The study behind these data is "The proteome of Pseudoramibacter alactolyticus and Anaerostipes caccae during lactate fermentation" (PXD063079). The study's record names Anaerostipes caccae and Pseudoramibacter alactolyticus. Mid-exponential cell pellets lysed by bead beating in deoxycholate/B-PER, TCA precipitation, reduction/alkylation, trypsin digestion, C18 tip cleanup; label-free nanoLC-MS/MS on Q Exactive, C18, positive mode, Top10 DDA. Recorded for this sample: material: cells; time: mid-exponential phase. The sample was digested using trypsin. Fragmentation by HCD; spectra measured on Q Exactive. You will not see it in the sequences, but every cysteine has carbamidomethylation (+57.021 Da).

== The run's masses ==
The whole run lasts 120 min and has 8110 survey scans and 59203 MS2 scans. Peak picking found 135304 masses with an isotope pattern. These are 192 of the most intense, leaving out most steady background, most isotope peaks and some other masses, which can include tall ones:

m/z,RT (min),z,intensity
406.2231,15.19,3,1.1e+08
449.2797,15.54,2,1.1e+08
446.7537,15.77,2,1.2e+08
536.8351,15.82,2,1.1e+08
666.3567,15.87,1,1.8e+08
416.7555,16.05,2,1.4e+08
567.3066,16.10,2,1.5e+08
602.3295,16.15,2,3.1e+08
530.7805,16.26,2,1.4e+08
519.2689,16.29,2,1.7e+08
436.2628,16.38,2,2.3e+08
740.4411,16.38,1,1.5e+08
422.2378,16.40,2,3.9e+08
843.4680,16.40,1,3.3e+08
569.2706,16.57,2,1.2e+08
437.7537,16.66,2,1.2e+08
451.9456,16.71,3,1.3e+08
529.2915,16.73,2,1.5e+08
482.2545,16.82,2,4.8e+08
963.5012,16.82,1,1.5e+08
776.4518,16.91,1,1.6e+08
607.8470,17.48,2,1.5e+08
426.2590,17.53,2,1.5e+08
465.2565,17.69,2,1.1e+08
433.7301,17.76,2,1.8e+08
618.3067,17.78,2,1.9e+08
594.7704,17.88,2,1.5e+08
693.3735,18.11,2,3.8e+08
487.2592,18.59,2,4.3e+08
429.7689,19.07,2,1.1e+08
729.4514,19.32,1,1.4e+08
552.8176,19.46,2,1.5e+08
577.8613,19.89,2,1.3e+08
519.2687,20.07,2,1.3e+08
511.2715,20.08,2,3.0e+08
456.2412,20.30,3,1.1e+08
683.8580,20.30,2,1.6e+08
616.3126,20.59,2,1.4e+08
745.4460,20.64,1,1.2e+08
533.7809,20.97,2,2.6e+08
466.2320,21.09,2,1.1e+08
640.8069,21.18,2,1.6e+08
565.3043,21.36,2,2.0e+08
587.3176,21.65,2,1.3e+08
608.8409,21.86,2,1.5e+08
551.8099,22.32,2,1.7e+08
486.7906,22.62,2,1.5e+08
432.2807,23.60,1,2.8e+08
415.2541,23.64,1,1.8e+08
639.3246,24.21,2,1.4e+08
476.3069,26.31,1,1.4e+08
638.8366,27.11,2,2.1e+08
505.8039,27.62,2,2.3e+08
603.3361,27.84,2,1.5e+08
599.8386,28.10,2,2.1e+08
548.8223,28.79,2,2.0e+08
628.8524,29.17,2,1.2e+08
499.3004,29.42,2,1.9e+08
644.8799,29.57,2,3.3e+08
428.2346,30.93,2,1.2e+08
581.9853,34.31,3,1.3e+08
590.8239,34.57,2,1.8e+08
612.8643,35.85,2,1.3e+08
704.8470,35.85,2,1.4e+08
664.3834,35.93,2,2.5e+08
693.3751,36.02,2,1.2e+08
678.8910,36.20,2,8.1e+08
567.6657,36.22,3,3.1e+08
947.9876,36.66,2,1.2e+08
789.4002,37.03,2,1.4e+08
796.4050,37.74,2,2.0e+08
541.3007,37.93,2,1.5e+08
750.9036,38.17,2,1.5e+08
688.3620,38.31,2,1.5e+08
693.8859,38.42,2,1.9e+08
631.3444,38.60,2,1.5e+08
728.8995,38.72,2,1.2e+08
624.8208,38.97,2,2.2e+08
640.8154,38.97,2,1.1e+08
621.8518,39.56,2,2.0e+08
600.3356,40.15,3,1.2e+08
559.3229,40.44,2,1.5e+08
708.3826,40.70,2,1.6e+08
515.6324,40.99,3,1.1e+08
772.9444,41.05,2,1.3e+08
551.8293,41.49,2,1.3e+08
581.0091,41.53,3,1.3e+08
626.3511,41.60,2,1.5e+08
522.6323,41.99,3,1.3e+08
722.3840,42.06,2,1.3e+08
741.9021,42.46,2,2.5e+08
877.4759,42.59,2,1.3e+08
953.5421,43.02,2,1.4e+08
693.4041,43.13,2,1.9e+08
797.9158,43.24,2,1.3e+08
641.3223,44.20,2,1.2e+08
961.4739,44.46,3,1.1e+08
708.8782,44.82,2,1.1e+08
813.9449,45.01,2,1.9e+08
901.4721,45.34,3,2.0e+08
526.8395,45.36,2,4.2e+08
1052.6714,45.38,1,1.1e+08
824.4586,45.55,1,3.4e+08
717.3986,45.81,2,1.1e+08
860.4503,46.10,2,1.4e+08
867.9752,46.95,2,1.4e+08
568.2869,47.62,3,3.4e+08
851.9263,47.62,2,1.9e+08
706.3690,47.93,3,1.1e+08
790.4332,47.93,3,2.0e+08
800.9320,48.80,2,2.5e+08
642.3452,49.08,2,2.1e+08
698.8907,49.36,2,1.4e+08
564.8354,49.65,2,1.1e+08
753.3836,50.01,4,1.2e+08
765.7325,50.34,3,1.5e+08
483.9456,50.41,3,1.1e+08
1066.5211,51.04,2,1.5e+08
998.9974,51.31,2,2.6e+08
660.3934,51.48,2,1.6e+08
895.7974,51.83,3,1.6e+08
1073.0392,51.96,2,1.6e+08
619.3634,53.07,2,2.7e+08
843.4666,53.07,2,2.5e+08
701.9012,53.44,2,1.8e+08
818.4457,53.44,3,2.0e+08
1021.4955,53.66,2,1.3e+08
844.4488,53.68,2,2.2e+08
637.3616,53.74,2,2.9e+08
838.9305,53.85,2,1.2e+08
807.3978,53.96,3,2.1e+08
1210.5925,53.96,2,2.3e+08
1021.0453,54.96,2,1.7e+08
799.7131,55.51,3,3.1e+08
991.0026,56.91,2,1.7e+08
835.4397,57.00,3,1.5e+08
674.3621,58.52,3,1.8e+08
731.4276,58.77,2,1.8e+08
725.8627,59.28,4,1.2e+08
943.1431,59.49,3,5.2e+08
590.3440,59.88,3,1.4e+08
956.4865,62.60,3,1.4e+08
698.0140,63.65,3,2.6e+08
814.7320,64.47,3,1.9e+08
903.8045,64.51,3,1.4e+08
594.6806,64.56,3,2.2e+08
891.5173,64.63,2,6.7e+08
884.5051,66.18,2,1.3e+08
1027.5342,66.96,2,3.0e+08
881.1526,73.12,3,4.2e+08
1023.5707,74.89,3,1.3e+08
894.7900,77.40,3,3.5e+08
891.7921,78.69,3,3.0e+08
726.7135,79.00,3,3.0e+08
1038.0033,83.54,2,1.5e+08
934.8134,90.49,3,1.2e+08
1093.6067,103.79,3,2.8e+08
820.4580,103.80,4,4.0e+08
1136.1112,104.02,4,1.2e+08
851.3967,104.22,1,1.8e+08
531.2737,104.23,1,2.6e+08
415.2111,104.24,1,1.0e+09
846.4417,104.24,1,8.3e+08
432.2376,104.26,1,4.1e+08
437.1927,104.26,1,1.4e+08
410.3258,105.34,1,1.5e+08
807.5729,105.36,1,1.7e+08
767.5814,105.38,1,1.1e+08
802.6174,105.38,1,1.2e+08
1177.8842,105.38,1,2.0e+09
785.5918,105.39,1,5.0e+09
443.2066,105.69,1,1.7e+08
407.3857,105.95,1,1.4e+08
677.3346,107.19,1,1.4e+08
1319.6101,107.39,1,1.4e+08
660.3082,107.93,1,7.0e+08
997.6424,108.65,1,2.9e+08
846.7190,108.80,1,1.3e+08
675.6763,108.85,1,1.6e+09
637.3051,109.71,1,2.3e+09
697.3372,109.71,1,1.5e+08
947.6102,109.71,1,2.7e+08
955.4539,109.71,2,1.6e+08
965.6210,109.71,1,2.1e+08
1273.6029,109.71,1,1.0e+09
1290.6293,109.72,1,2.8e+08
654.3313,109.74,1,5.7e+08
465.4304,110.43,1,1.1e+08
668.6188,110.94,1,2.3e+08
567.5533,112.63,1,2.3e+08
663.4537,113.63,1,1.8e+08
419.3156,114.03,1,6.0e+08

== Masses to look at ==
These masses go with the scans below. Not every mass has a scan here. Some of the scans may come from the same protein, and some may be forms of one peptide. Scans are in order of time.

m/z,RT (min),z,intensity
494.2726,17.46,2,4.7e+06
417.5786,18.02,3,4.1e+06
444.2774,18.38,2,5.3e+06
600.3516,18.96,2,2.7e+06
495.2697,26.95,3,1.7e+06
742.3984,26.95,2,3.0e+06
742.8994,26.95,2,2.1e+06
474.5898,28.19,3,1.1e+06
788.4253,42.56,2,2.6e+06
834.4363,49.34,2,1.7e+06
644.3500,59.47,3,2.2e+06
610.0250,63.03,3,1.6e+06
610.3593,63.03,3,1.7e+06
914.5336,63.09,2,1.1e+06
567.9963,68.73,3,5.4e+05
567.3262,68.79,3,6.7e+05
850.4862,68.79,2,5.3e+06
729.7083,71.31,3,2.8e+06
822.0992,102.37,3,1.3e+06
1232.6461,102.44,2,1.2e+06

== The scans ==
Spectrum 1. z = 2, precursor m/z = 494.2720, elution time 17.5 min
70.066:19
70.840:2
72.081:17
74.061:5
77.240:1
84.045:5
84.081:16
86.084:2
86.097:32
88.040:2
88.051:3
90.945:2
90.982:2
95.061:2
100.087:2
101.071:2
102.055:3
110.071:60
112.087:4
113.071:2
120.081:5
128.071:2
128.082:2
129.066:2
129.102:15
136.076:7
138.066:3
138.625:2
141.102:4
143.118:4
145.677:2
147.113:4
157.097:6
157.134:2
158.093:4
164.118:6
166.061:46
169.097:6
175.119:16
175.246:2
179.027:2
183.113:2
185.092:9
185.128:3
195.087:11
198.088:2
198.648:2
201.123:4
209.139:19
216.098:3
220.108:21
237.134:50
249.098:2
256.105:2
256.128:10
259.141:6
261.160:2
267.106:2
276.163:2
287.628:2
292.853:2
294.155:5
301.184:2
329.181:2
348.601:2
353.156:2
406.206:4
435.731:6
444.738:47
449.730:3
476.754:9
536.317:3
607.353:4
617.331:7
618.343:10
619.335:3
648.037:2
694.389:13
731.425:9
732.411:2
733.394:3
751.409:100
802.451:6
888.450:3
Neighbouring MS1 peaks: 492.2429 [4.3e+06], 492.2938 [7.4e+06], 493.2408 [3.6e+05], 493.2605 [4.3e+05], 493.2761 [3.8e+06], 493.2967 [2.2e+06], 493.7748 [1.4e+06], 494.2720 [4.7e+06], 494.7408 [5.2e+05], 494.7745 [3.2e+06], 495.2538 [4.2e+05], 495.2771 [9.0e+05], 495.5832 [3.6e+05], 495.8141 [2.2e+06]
Fragment matches: V immonium at 72.081 | T immonium at 74.061 | L/I immonium at 86.097 | H immonium at 110.071 | R-NH3 immonium at 112.087 | F immonium at 120.081 | internal-AL-CO at 157.134 | y1-NH3+ at 158.093 | y1+ at 175.119 | internal-AL at 185.128 | internal-HG at 195.087 | internal-GSA-H2O at 198.088 | a2+ at 209.139 | internal-GSA at 216.098 | b2+ at 237.134 | y2-NH3+ at 259.141 | internal-LF at 261.160 | y2+ at 276.163 | b3+ at 294.155 | internal-GSAL at 329.181 | internal-HGSA at 353.156 | y3-NH3+ at 406.206 | y8-H2O++ at 435.731 | y8++ at 444.738 | y4+ at 536.317 | y5+ at 607.353 | y6+ at 694.389 | y7-H2O+ at 733.394 | y7+ at 751.409
Peptide candidates: {"VHGSALFTR": "secure"}
From: Polyribonucleotide nucleotidyltransferase (pnp, E6MFH3)

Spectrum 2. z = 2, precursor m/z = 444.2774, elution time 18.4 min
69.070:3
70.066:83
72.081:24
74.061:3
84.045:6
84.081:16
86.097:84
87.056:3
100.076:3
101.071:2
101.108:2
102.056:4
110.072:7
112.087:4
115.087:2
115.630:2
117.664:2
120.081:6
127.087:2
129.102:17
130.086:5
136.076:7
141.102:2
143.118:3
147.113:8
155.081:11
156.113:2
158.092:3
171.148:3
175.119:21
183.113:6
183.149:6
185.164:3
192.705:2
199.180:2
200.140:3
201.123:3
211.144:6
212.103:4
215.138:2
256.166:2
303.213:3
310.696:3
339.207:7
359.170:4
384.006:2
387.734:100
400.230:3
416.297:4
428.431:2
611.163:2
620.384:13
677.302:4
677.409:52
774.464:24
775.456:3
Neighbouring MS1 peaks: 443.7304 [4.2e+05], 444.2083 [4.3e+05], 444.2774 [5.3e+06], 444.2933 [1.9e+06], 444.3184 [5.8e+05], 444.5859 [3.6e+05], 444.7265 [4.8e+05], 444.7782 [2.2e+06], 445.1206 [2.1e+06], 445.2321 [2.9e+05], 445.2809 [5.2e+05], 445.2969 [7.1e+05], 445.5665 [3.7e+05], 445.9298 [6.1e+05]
Fragment matches: P immonium at 70.066 | K-NH3 immonium at 84.081 | L/I immonium at 86.097 | K immonium at 101.108 | R-NH3 immonium at 112.087 | F immonium at 120.081 | internal-PG-CO at 127.087 | internal-PG at 155.081 | y1-NH3+ at 158.092 | y1+ at 175.119 | a2+ at 183.149 | b2+ at 211.144 | internal-PGG at 212.103 | y2+ at 303.213 | y5++ at 310.696 | y6++ at 339.207 | internal-PGGF at 359.170 | y7++ at 387.734 | y3+ at 416.297 | y5+ at 620.384 | y6+ at 677.409 | y7+ at 774.464
Peptide candidates: {"IPGGFLKR": "secure"}
From: Polyribonucleotide nucleotidyltransferase (pnp, E6MFH3)

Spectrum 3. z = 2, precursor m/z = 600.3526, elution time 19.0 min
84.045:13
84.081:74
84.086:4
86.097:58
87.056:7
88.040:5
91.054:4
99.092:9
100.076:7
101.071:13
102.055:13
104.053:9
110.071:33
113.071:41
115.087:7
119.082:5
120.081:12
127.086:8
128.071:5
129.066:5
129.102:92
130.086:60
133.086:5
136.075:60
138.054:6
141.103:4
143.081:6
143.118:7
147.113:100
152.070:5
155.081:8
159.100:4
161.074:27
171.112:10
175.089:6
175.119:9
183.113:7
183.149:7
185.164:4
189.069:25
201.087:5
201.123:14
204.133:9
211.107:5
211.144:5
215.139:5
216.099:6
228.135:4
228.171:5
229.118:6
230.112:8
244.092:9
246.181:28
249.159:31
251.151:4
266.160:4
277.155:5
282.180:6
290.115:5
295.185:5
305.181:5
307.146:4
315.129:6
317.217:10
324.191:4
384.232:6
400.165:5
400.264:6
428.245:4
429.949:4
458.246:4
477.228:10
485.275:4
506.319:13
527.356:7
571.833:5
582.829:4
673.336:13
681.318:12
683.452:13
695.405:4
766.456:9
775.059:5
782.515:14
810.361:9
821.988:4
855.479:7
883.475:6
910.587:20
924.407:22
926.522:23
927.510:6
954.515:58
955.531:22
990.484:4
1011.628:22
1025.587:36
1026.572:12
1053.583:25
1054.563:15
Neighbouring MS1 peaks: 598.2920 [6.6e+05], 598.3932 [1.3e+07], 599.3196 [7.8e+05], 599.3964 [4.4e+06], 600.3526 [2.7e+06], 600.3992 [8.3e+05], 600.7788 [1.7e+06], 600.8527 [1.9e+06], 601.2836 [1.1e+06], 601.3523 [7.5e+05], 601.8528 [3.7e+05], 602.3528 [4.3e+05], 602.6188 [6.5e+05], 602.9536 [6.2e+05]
Fragment matches: Q-NH3 immonium at 84.045 | K-NH3 immonium at 84.081 | L/I immonium at 86.097 | Q immonium at 101.071 | M immonium at 104.053 | y1-H2O+ at 129.102 | y1-NH3+ at 130.086 | y1+ at 147.113 | a2+ at 161.074 | b2+ at 189.069 | y2-H2O+ at 228.171 | y2+ at 246.181 | internal-PLA at 282.180 | b3+ at 290.115 | y3+ at 317.217 | internal-QVR at 384.232 | b4-H2O+ at 400.165 | y9++ at 506.319 | y5+ at 527.356 | y10++ at 571.833 | b6+ at 673.336 | y6+ at 683.452 | y7+ at 782.515 | a8+ at 855.479 | b8+ at 883.475 | y8+ at 910.587 | a9+ at 926.522 | b9+ at 954.515 | y9+ at 1011.628 | a10+ at 1025.587 | b10+ at 1053.583
Peptide candidates: {"GMTQVRPLAVK": "secure"}
From: Polyribonucleotide nucleotidyltransferase (pnp, E6MFH3)

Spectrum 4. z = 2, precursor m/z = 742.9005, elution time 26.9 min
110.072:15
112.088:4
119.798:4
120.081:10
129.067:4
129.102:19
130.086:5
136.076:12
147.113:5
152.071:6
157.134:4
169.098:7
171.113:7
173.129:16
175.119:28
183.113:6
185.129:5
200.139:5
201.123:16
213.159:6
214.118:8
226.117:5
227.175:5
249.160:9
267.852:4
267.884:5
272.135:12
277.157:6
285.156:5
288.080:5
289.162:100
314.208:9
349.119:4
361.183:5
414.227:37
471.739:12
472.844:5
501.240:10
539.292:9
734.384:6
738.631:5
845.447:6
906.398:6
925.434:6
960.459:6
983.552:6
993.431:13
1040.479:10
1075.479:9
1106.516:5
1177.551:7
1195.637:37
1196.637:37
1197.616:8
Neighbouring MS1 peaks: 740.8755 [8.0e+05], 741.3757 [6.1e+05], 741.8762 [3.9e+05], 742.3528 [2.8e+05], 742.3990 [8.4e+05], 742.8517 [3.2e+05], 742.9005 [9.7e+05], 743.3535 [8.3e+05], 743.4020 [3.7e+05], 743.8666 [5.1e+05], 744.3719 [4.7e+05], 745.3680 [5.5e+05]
Fragment matches: R-NH3 immonium at 112.088 | internal-GI at 171.113 | a2+ at 173.129 | y1+ at 175.119 | b2-H2O+ at 183.113 | b2+ at 201.123 | internal-LI at 227.175 | y2-NH3+ at 272.135 | internal-DDG at 288.080 | y2+ at 289.162 | b3+ at 314.208 | y7++ at 414.227 | y8++ at 471.739 | y4+ at 501.240 | b9+ at 983.552 | y9-NH3+ at 1040.479 | b11+ at 1195.637 | b11+ 13C at 1196.637
Peptide candidates: {"SLILDDGIRPDNR selected as M+1": "secure"}
From: Polyribonucleotide nucleotidyltransferase (pnp, E6MFH3)

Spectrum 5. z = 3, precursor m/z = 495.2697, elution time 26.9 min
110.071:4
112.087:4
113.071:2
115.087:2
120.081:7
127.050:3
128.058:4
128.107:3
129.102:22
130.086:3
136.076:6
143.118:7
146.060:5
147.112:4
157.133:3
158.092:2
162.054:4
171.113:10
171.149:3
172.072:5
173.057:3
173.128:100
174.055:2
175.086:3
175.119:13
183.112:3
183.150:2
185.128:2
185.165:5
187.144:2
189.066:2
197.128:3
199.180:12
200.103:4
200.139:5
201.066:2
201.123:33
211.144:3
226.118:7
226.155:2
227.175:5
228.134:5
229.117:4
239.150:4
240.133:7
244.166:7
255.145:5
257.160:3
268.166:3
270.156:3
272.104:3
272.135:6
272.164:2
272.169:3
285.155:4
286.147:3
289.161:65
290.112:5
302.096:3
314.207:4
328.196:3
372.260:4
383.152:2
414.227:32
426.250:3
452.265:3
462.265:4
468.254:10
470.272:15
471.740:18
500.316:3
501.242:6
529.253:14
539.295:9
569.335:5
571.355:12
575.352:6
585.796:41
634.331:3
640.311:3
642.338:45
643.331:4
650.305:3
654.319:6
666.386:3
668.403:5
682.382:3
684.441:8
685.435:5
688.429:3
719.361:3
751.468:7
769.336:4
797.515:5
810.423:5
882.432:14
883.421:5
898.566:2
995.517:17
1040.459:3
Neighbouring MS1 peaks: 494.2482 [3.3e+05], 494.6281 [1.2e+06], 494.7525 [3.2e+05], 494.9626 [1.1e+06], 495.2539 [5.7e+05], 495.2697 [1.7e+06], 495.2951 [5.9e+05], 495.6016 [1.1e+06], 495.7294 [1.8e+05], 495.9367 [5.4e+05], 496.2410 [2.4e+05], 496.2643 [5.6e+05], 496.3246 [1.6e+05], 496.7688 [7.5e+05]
Fragment matches: R-NH3 immonium at 112.087 | internal-GI-CO at 143.118 | y1-NH3+ at 158.092 | internal-GI at 171.113 | internal-DG at 173.057 | a2+ at 173.128 | y1+ at 175.119 | b2-H2O+ at 183.112 | internal-LI-CO at 199.180 | b2+ at 201.123 | internal-LI at 227.175 | internal-LD at 229.117 | y2-NH3+ at 272.135 | y2+ at 289.161 | b3+ at 314.207 | y7++ at 414.227 | y8++ at 471.740 | y4+ at 501.242 | y9++ at 529.253 | y10++ at 585.796 | y5-NH3+ at 640.311 | y11++ at 642.338 | y7-NH3+ at 810.423
Peptide candidates: {"SLILDDGIRPDNR": "secure"}
From: Polyribonucleotide nucleotidyltransferase (pnp, E6MFH3)

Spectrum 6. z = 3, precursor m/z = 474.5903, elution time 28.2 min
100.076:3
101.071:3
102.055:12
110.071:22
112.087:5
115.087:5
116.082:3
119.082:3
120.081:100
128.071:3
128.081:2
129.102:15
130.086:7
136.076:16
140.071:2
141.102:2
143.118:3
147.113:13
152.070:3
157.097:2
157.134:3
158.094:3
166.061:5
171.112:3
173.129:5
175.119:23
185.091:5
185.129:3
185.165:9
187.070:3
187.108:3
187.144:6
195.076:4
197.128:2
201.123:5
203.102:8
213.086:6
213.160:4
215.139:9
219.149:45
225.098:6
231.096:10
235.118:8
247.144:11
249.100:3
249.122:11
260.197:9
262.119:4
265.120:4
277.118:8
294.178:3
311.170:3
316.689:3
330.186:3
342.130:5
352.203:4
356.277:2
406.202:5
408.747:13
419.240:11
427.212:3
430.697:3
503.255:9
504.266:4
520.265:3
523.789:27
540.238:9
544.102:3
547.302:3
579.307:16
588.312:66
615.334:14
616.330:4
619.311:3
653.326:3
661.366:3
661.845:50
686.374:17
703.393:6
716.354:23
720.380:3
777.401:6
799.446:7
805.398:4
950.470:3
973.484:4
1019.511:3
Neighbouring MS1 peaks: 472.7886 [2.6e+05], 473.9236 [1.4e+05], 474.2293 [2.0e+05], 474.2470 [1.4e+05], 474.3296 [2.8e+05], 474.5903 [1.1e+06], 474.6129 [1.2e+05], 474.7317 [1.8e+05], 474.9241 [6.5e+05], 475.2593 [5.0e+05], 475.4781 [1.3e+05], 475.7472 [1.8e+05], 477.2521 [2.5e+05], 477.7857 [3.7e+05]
Fragment matches: E immonium at 102.055 | R-NH3 immonium at 112.087 | F immonium at 120.081 | internal-IA-CO at 157.134 | y1-NH3+ at 158.094 | y1+ at 175.119 | internal-IA at 185.129 | internal-ET-CO at 203.102 | internal-ET-H2O at 213.086 | a2+ at 219.149 | internal-ET at 231.096 | b2+ at 247.144 | internal-FE-CO at 249.122 | internal-FE at 277.118 | y6++ at 352.203 | y7++ at 408.747 | y3+ at 419.240 | y9++ at 523.789 | y10-H2O++ at 579.307 | y10++ at 588.312 | y5-NH3+ at 615.334 | y11-NH3++ at 653.326 | y11++ at 661.845 | y6-NH3+ at 686.374 | y6+ at 703.393
Peptide candidates: {"VFETEIAGRPFR": "secure"}
From: Polyribonucleotide nucleotidyltransferase (pnp, E6MFH3)

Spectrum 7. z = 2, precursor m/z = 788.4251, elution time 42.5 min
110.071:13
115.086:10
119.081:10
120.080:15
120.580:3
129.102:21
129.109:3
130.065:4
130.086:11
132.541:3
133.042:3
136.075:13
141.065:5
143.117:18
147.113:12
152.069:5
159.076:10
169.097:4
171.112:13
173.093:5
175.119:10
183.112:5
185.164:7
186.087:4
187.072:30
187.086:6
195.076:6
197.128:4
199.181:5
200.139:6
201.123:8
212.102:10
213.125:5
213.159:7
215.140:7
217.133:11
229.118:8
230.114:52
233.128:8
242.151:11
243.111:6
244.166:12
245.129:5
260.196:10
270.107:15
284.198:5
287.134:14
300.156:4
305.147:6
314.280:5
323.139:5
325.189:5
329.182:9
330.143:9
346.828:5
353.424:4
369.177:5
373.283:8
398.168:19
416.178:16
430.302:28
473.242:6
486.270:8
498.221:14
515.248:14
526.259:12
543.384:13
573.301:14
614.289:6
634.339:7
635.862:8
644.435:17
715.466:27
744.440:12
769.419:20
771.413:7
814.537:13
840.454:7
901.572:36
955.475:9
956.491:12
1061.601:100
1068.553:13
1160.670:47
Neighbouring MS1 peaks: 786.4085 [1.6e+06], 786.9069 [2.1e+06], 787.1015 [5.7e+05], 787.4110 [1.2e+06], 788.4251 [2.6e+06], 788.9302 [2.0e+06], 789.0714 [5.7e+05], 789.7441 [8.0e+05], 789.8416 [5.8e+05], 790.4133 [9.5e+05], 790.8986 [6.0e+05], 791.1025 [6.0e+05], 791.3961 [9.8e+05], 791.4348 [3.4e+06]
Fragment matches: y1-H2O+ at 129.102 | y1-NH3+ at 130.086 | C(cam) immonium at 133.042 | internal-VA-CO at 143.117 | y1+ at 147.113 | a2+ at 159.076 | internal-VA at 171.112 | internal-AT at 173.093 | b2+ at 187.072 | internal-TL-H2O at 197.128 | internal-TQ-H2O at 212.102 | internal-TL at 215.140 | internal-TQ at 230.114 | y2+ at 260.196 | b3-H2O+ at 270.107 | internal-LGL at 284.198 | internal-TQV at 329.182 | y3+ at 373.283 | b4-H2O+ at 398.168 | b4+ at 416.178 | y4+ at 430.302 | b5-NH3+ at 498.221 | b5+ at 515.248 | y5+ at 543.384 | y12-H2O++ at 635.862 | y6+ at 644.435 | y7+ at 715.466 | y8+ at 814.537 | y9+ at 901.572 | y10+ at 1061.601 | y11+ at 1160.670
Peptide candidates: {"GETQVCSVATLGLLK": "secure"}
From: Polyribonucleotide nucleotidyltransferase (pnp, E6MFH3)

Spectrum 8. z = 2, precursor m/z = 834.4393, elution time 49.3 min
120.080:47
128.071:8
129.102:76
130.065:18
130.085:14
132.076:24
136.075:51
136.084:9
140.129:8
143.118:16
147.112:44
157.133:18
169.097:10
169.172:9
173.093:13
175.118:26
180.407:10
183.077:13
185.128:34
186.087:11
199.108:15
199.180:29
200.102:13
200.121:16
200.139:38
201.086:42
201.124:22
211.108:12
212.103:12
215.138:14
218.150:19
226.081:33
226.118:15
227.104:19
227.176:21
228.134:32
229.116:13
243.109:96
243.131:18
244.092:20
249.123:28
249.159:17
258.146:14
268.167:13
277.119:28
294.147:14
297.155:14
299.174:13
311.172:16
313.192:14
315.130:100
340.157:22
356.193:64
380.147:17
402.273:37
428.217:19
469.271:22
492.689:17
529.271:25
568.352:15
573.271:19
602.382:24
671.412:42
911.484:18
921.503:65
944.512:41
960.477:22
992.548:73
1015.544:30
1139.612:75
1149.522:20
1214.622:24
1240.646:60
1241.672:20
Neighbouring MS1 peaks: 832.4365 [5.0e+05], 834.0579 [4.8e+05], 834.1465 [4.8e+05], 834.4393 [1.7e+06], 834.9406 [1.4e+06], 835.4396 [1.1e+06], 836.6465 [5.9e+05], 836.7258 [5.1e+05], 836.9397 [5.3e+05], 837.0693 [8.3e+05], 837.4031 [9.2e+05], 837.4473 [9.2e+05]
Fragment matches: F immonium at 120.080 | y1-H2O+ at 129.102 | y1-NH3+ at 130.085 | y1+ at 147.112 | a2+ at 173.093 | b2-H2O+ at 183.077 | y2-H2O+ at 200.139 | b2+ at 201.086 | y2-NH3+ at 201.124 | y2+ at 218.150 | b3+ at 315.130 | y4+ at 402.273 | b4+ at 428.217 | b5+ at 529.271 | y6+ at 602.382 | y9+ at 921.503 | y10+ at 992.548 | y11+ at 1139.612 | b11-H2O+ at 1149.522 | y12+ at 1240.646
Peptide candidates: {"AENLTFAGFDTVALAK": "secure"}
From: Diaminopimelate decarboxylase (lysA, E6MGC1)

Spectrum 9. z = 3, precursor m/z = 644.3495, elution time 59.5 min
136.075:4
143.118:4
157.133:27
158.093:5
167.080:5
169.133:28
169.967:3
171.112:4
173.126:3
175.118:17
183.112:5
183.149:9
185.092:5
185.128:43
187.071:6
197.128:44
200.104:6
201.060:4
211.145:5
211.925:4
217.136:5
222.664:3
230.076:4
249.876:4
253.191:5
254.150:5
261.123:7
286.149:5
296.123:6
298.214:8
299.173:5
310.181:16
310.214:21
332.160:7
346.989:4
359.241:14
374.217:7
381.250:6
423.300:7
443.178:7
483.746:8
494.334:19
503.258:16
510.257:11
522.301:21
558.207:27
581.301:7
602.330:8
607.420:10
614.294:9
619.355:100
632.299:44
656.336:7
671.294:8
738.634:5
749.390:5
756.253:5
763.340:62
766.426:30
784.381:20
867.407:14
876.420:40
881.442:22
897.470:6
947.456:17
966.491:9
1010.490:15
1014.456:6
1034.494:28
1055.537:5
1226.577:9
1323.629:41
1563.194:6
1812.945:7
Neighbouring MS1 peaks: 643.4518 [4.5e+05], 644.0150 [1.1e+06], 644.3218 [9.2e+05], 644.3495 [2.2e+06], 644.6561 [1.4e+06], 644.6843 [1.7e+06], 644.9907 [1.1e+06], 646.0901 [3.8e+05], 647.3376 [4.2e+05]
Fragment matches: Y immonium at 136.075 | a2+ at 157.133 | y1-NH3+ at 158.093 | internal-PS-H2O at 167.080 | internal-PV-CO at 169.133 | y1+ at 175.118 | internal-LP-CO at 183.149 | internal-PS at 185.092 | b2+ at 185.128 | internal-PV at 197.128 | internal-LP at 211.145 | internal-PY at 261.123 | b3+ at 298.214 | y5++ at 310.181 | internal-LPV at 310.214 | internal-PYA at 332.160 | y3+ at 359.241 | internal-LLPV at 423.300 | internal-PSEE at 443.178 | b5+ at 494.334 | y4+ at 522.301 | internal-PSEED at 558.207 | y5-NH3+ at 602.330 | b6+ at 607.420 | y5+ at 619.355 | y6-NH3+ at 749.390 | y6+ at 766.426 | y7+ at 881.442 | y8+ at 1010.490 | y10+ at 1226.577 | y11+ at 1323.629
Peptide candidates: {"ALLPVLPSEEDFPYAIR selected as M+1": "secure"}
From: Polyribonucleotide nucleotidyltransferase (pnp, E6MFH3)

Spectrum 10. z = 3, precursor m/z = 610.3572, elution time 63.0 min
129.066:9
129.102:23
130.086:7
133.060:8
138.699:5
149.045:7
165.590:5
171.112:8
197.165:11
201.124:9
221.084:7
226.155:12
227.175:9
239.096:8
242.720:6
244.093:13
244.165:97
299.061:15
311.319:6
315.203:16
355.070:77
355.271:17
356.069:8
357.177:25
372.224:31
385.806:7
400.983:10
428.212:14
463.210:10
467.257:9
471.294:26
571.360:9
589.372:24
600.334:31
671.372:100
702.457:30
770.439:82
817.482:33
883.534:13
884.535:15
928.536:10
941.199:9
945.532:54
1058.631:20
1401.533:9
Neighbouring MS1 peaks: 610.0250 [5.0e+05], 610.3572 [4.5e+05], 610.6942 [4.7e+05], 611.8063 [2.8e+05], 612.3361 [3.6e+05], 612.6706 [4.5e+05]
Fragment matches: internal-GA at 129.066 | y1-H2O+ at 129.102 | y1-NH3+ at 130.086 | internal-VA at 171.112 | internal-IS at 201.124 | y2-H2O+ at 226.155 | internal-II at 227.175 | internal-DQ at 244.093 | y2+ at 244.165 | y3+ at 315.203 | b3+ at 355.271 | internal-IDQ at 357.177 | y4+ at 372.224 | y5+ at 471.294 | b5-H2O+ at 571.360 | b5+ at 589.372 | y6+ at 600.334 | y7+ at 671.372 | b6+ at 702.457 | y8+ at 770.439 | b7+ at 817.482 | y9+ at 883.534 | y9+ 13C at 884.535 | b8+ at 945.532 | b9+ at 1058.631
Peptide candidates: {"KIISFIDQIVAEVGAPK selected as M+1": "secure"}
From: Polyribonucleotide nucleotidyltransferase (pnp, E6MFH3)

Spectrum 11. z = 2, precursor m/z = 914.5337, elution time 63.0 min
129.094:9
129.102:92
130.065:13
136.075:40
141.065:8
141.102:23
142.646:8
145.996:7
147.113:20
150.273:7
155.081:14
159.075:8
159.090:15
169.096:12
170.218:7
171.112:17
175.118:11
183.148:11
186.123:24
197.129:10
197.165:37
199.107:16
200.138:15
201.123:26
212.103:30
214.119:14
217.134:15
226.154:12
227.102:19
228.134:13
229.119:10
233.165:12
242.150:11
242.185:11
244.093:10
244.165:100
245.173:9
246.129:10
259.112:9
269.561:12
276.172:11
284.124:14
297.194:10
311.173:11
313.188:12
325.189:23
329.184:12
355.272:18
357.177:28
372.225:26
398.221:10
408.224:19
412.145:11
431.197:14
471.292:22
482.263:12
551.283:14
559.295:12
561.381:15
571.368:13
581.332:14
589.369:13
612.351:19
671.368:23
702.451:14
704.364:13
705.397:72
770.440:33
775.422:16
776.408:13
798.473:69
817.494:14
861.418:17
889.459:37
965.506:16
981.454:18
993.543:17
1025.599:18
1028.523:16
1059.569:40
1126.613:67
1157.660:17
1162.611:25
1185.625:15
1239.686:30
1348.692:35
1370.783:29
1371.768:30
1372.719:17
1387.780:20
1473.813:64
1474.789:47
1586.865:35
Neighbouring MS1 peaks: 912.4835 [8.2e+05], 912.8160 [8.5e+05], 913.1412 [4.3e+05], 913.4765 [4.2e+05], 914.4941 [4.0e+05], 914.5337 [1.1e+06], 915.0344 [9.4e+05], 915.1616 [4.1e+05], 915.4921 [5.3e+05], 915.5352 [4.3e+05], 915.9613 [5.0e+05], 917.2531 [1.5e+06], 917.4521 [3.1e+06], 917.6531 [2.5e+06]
Fragment matches: y1-H2O+ at 129.102 | y1+ at 147.113 | y2-H2O+ at 226.154 | internal-VGA at 228.134 | b2+ at 242.185 | y2+ at 244.165 | y3-H2O+ at 297.194 | internal-VGAP at 325.189 | b3+ at 355.272 | internal-IDQ at 357.177 | y4+ at 372.225 | y5+ at 471.292 | b5-H2O+ at 571.368 | b5+ at 589.369 | y7+ at 671.368 | b6+ at 702.451 | y8+ at 770.440 | b7+ at 817.494 | y11+ at 1126.613 | y12+ at 1239.686 | y14+ at 1473.813 | y15+ at 1586.865
Peptide candidates: {"KIISFIDQIVAEVGAPK": "secure"}
From: Polyribonucleotide nucleotidyltransferase (pnp, E6MFH3)

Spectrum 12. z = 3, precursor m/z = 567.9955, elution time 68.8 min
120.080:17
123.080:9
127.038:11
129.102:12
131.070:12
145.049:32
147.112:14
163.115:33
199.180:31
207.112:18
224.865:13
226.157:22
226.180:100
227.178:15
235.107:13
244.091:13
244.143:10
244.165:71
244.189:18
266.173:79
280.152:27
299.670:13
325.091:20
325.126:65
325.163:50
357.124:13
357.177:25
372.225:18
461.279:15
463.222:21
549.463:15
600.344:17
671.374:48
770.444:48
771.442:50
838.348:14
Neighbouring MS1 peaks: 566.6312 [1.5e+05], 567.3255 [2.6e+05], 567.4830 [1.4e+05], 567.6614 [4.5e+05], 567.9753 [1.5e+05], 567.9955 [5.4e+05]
Fragment matches: F immonium at 120.080 | y1-H2O+ at 129.102 | y1+ at 147.112 | a2+ at 199.180 | y2-H2O+ at 226.157 | b2+ at 227.178 | y2+ at 244.165 | internal-IDQ at 357.177 | y4+ at 372.225 | b4+ at 461.279 | internal-SFID at 463.222 | y6+ at 600.344 | y7+ at 671.374 | y8+ at 770.444 | y8+ 13C at 771.442
Peptide candidates: {"IISFIDQIVAEVGAPK selected as M+2": "secure"}
From: Polyribonucleotide nucleotidyltransferase (pnp, E6MFH3)

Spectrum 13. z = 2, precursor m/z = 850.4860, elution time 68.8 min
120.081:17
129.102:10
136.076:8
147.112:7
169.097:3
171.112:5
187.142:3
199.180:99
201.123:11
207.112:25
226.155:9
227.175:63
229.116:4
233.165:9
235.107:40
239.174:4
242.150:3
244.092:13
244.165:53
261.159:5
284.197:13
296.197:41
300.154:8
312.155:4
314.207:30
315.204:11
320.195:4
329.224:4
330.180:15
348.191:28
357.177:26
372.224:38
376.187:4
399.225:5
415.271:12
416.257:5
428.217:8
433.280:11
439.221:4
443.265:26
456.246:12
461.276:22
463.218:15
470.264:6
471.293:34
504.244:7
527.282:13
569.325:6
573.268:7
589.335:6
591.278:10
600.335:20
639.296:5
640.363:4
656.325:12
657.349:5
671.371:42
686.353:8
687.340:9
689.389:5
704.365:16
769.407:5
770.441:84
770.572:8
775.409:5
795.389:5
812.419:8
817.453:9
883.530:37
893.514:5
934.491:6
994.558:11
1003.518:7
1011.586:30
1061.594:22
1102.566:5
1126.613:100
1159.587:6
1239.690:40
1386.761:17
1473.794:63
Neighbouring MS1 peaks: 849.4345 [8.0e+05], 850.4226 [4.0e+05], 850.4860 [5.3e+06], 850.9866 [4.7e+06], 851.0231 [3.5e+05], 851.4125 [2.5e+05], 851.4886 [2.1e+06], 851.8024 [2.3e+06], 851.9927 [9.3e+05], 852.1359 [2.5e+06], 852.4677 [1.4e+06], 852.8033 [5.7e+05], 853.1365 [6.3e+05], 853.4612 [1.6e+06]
Against scan 11, the neutral mass is about 128.10 Da lighter. Recurring here: that scan's y2+, y4+, y5+, y7+, y8+, y11+, y12+ and y14+. Shifted by that mass: that scan's b3+ to 227.175 (b2+ here), b5+ to 461.276 (b4+ here), b7+ to 689.389 (b6+ here).
Fragment matches: F immonium at 120.081 | y1-H2O+ at 129.102 | y1+ at 147.112 | internal-AP at 169.097 | internal-VA at 171.112 | a2+ at 199.180 | internal-IS at 201.123 | internal-SF-CO at 207.112 | y2-H2O+ at 226.155 | b2+ at 227.175 | internal-ID at 229.116 | internal-FI-CO at 233.165 | internal-SF at 235.107 | internal-QI at 242.150 | internal-DQ at 244.092 | y2+ at 244.165 | internal-FI at 261.159 | internal-IVA at 284.197 | b3-H2O+ at 296.197 | internal-VAE at 300.154 | b3+ at 314.207 | y3+ at 315.204 | internal-ISF-H2O at 330.180 | internal-ISF at 348.191 | internal-IDQ at 357.177 | y4+ at 372.224 | internal-FID at 376.187 | internal-VAEV at 399.225 | a4+ at 433.280 | b4-H2O+ at 443.265 | internal-DQIV at 456.246 | b4+ at 461.276 | internal-SFID at 463.218 | internal-IDQI at 470.264 | y5+ at 471.293 | internal-FIDQ at 504.244 | y6+ at 600.335 | y7+ at 671.371 | b6+ at 689.389 | y8+ at 770.441 | b7+ at 817.453 | y9+ at 883.530 | y10-NH3+ at 994.558 | y10+ at 1011.586 | y11+ at 1126.613 | y12+ at 1239.690 | y13+ at 1386.761 | y14+ at 1473.794
Peptide candidates: {"IISFIDQIVAEVGAPK": "secure"}
From: Polyribonucleotide nucleotidyltransferase (pnp, E6MFH3)

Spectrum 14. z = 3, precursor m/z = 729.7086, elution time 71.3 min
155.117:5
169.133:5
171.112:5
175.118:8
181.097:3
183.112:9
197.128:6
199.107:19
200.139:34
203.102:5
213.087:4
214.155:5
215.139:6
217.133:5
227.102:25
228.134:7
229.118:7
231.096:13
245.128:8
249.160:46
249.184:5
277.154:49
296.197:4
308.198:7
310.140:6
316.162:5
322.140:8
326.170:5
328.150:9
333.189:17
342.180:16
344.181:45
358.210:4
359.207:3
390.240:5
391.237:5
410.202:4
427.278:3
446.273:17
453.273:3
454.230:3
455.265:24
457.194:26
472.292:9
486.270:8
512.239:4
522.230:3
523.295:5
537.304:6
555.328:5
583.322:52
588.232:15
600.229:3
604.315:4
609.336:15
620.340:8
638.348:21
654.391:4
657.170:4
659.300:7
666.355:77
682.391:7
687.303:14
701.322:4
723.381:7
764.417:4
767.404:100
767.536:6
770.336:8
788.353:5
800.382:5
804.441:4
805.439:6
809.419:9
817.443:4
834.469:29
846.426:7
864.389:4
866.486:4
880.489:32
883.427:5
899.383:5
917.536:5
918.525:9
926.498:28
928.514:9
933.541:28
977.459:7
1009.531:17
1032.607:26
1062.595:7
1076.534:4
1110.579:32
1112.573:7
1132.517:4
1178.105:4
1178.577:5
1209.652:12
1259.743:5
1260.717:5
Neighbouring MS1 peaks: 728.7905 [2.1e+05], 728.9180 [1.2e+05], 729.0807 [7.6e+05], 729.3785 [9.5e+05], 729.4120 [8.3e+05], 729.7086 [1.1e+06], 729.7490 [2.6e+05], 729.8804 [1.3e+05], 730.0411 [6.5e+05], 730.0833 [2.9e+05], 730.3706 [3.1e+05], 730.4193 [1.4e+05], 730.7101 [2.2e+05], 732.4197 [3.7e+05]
Fragment matches: y1+ at 175.118 | a2+ at 249.160 | b2+ at 277.154 | internal-PTE-H2O at 310.140 | y3-NH3+ at 316.162 | internal-TGY at 322.140 | internal-TEI-H2O at 326.170 | internal-PTE at 328.150 | y3+ at 333.189 | internal-TEI at 344.181 | b3+ at 390.240 | y4+ at 446.273 | internal-PTEE at 457.194 | internal-PTEEM at 588.232 | y5+ at 609.336 | y6+ at 666.355 | internal-PTEEMV at 687.303 | y7+ at 767.404 | b7+ at 846.426 | y8+ at 880.489 | b8+ at 977.459 | y9+ at 1009.531 | b9+ at 1076.534 | y10+ at 1110.579 | y11+ at 1209.652
Peptide candidates: {"LYLPTEEMVTEITGYIGTR selected as M+1": "secure"}
From: Polyribonucleotide nucleotidyltransferase (pnp, E6MFH3)

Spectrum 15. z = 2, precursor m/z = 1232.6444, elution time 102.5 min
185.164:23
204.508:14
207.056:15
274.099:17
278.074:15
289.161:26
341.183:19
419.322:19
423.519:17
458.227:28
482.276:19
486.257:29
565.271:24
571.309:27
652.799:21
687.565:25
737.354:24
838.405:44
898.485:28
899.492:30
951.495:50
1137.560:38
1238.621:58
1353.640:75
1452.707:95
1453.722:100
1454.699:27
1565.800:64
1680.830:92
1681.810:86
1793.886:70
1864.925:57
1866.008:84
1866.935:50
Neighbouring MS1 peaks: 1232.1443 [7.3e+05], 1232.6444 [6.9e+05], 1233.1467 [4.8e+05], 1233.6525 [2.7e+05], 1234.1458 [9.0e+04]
Fragment matches: a2+ at 185.164 | y3+ at 289.161 | b5+ at 486.257 | y5+ at 565.271 | y7+ at 737.354 | y8+ at 838.405 | b9+ at 898.485 | b9+ 13C at 899.492 | y9+ at 951.495 | y10+ at 1137.560 | y11+ at 1238.621 | y12+ at 1353.640 | y13+ at 1452.707 | y13+ 13C at 1453.722 | y14+ at 1565.800 | y15+ at 1680.830 | y16+ at 1793.886 | y17+ at 1864.925
Peptide candidates: {"IVGDTLALDIVDTWLTTAFEGGR selected as M+1": "secure"}
From: Ribose-5-phosphate isomerase B (rpiB, E6MIH6)

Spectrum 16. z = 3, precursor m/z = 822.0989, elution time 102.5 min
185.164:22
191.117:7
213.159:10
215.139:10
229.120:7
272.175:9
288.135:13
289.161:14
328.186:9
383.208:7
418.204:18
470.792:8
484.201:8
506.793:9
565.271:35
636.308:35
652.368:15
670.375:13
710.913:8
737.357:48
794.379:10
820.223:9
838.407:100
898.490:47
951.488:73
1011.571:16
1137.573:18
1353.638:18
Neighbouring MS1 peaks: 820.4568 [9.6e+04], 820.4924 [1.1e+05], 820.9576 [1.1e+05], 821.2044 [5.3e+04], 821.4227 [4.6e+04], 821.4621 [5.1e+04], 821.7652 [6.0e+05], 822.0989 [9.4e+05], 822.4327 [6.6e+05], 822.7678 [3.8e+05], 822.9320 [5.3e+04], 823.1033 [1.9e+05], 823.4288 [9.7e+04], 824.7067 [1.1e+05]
Fragment matches: a2+ at 185.164 | b2+ at 213.159 | internal-TL at 215.139 | internal-LD at 229.120 | internal-TW at 288.135 | y3+ at 289.161 | internal-DIV at 328.186 | y4+ at 418.204 | y5+ at 565.271 | y6+ at 636.308 | b7-H2O+ at 652.368 | b7+ at 670.375 | y7+ at 737.357 | y8+ at 838.407 | b9+ at 898.490 | y9+ at 951.488 | b10+ at 1011.571 | y10+ at 1137.573 | y12+ at 1353.638
Peptide candidates: {"IVGDTLALDIVDTWLTTAFEGGR selected as M+1": "secure"}
From: Ribose-5-phosphate isomerase B (rpiB, E6MIH6)

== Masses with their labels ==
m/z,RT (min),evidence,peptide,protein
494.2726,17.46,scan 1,VHGSALFTR,pnp
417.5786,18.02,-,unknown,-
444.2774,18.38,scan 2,IPGGFLKR,pnp
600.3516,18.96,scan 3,GMTQVRPLAVK,pnp
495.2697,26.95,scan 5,SLILDDGIRPDNR,pnp
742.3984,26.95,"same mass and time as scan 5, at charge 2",SLILDDGIRPDNR,pnp
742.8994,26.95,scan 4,SLILDDGIRPDNR selected as M+1,pnp
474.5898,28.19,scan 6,VFETEIAGRPFR,pnp
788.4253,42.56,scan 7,GETQVCSVATLGLLK,pnp
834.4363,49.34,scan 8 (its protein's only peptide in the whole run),AENLTFAGFDTVALAK,lysA (rests on one peptide)
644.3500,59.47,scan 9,ALLPVLPSEEDFPYAIR selected as M+1,pnp
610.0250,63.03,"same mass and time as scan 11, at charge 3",KIISFIDQIVAEVGAPK,pnp
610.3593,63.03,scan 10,KIISFIDQIVAEVGAPK selected as M+1,pnp
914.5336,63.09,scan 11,KIISFIDQIVAEVGAPK,pnp
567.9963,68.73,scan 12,IISFIDQIVAEVGAPK selected as M+2,pnp
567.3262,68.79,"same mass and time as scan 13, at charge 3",IISFIDQIVAEVGAPK,pnp
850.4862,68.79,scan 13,IISFIDQIVAEVGAPK,pnp
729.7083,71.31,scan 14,LYLPTEEMVTEITGYIGTR selected as M+1,pnp
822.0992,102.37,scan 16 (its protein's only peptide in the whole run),IVGDTLALDIVDTWLTTAFEGGR selected as M+1,rpiB (rests on one peptide)
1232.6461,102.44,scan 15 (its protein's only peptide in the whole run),IVGDTLALDIVDTWLTTAFEGGR selected as M+1,rpiB (rests on one peptide)

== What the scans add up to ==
- Scans 1, 2, 3, 4, 5, 6, 7, 9, 10, 11, 12, 13 and 14: 10 peptides of Polyribonucleotide nucleotidyltransferase (pnp, E6MFH3). These scans cover residues 3-14, 70-77, 211-227, 232-250, 303-326, 333-356 and 406-422 of its 693 residues.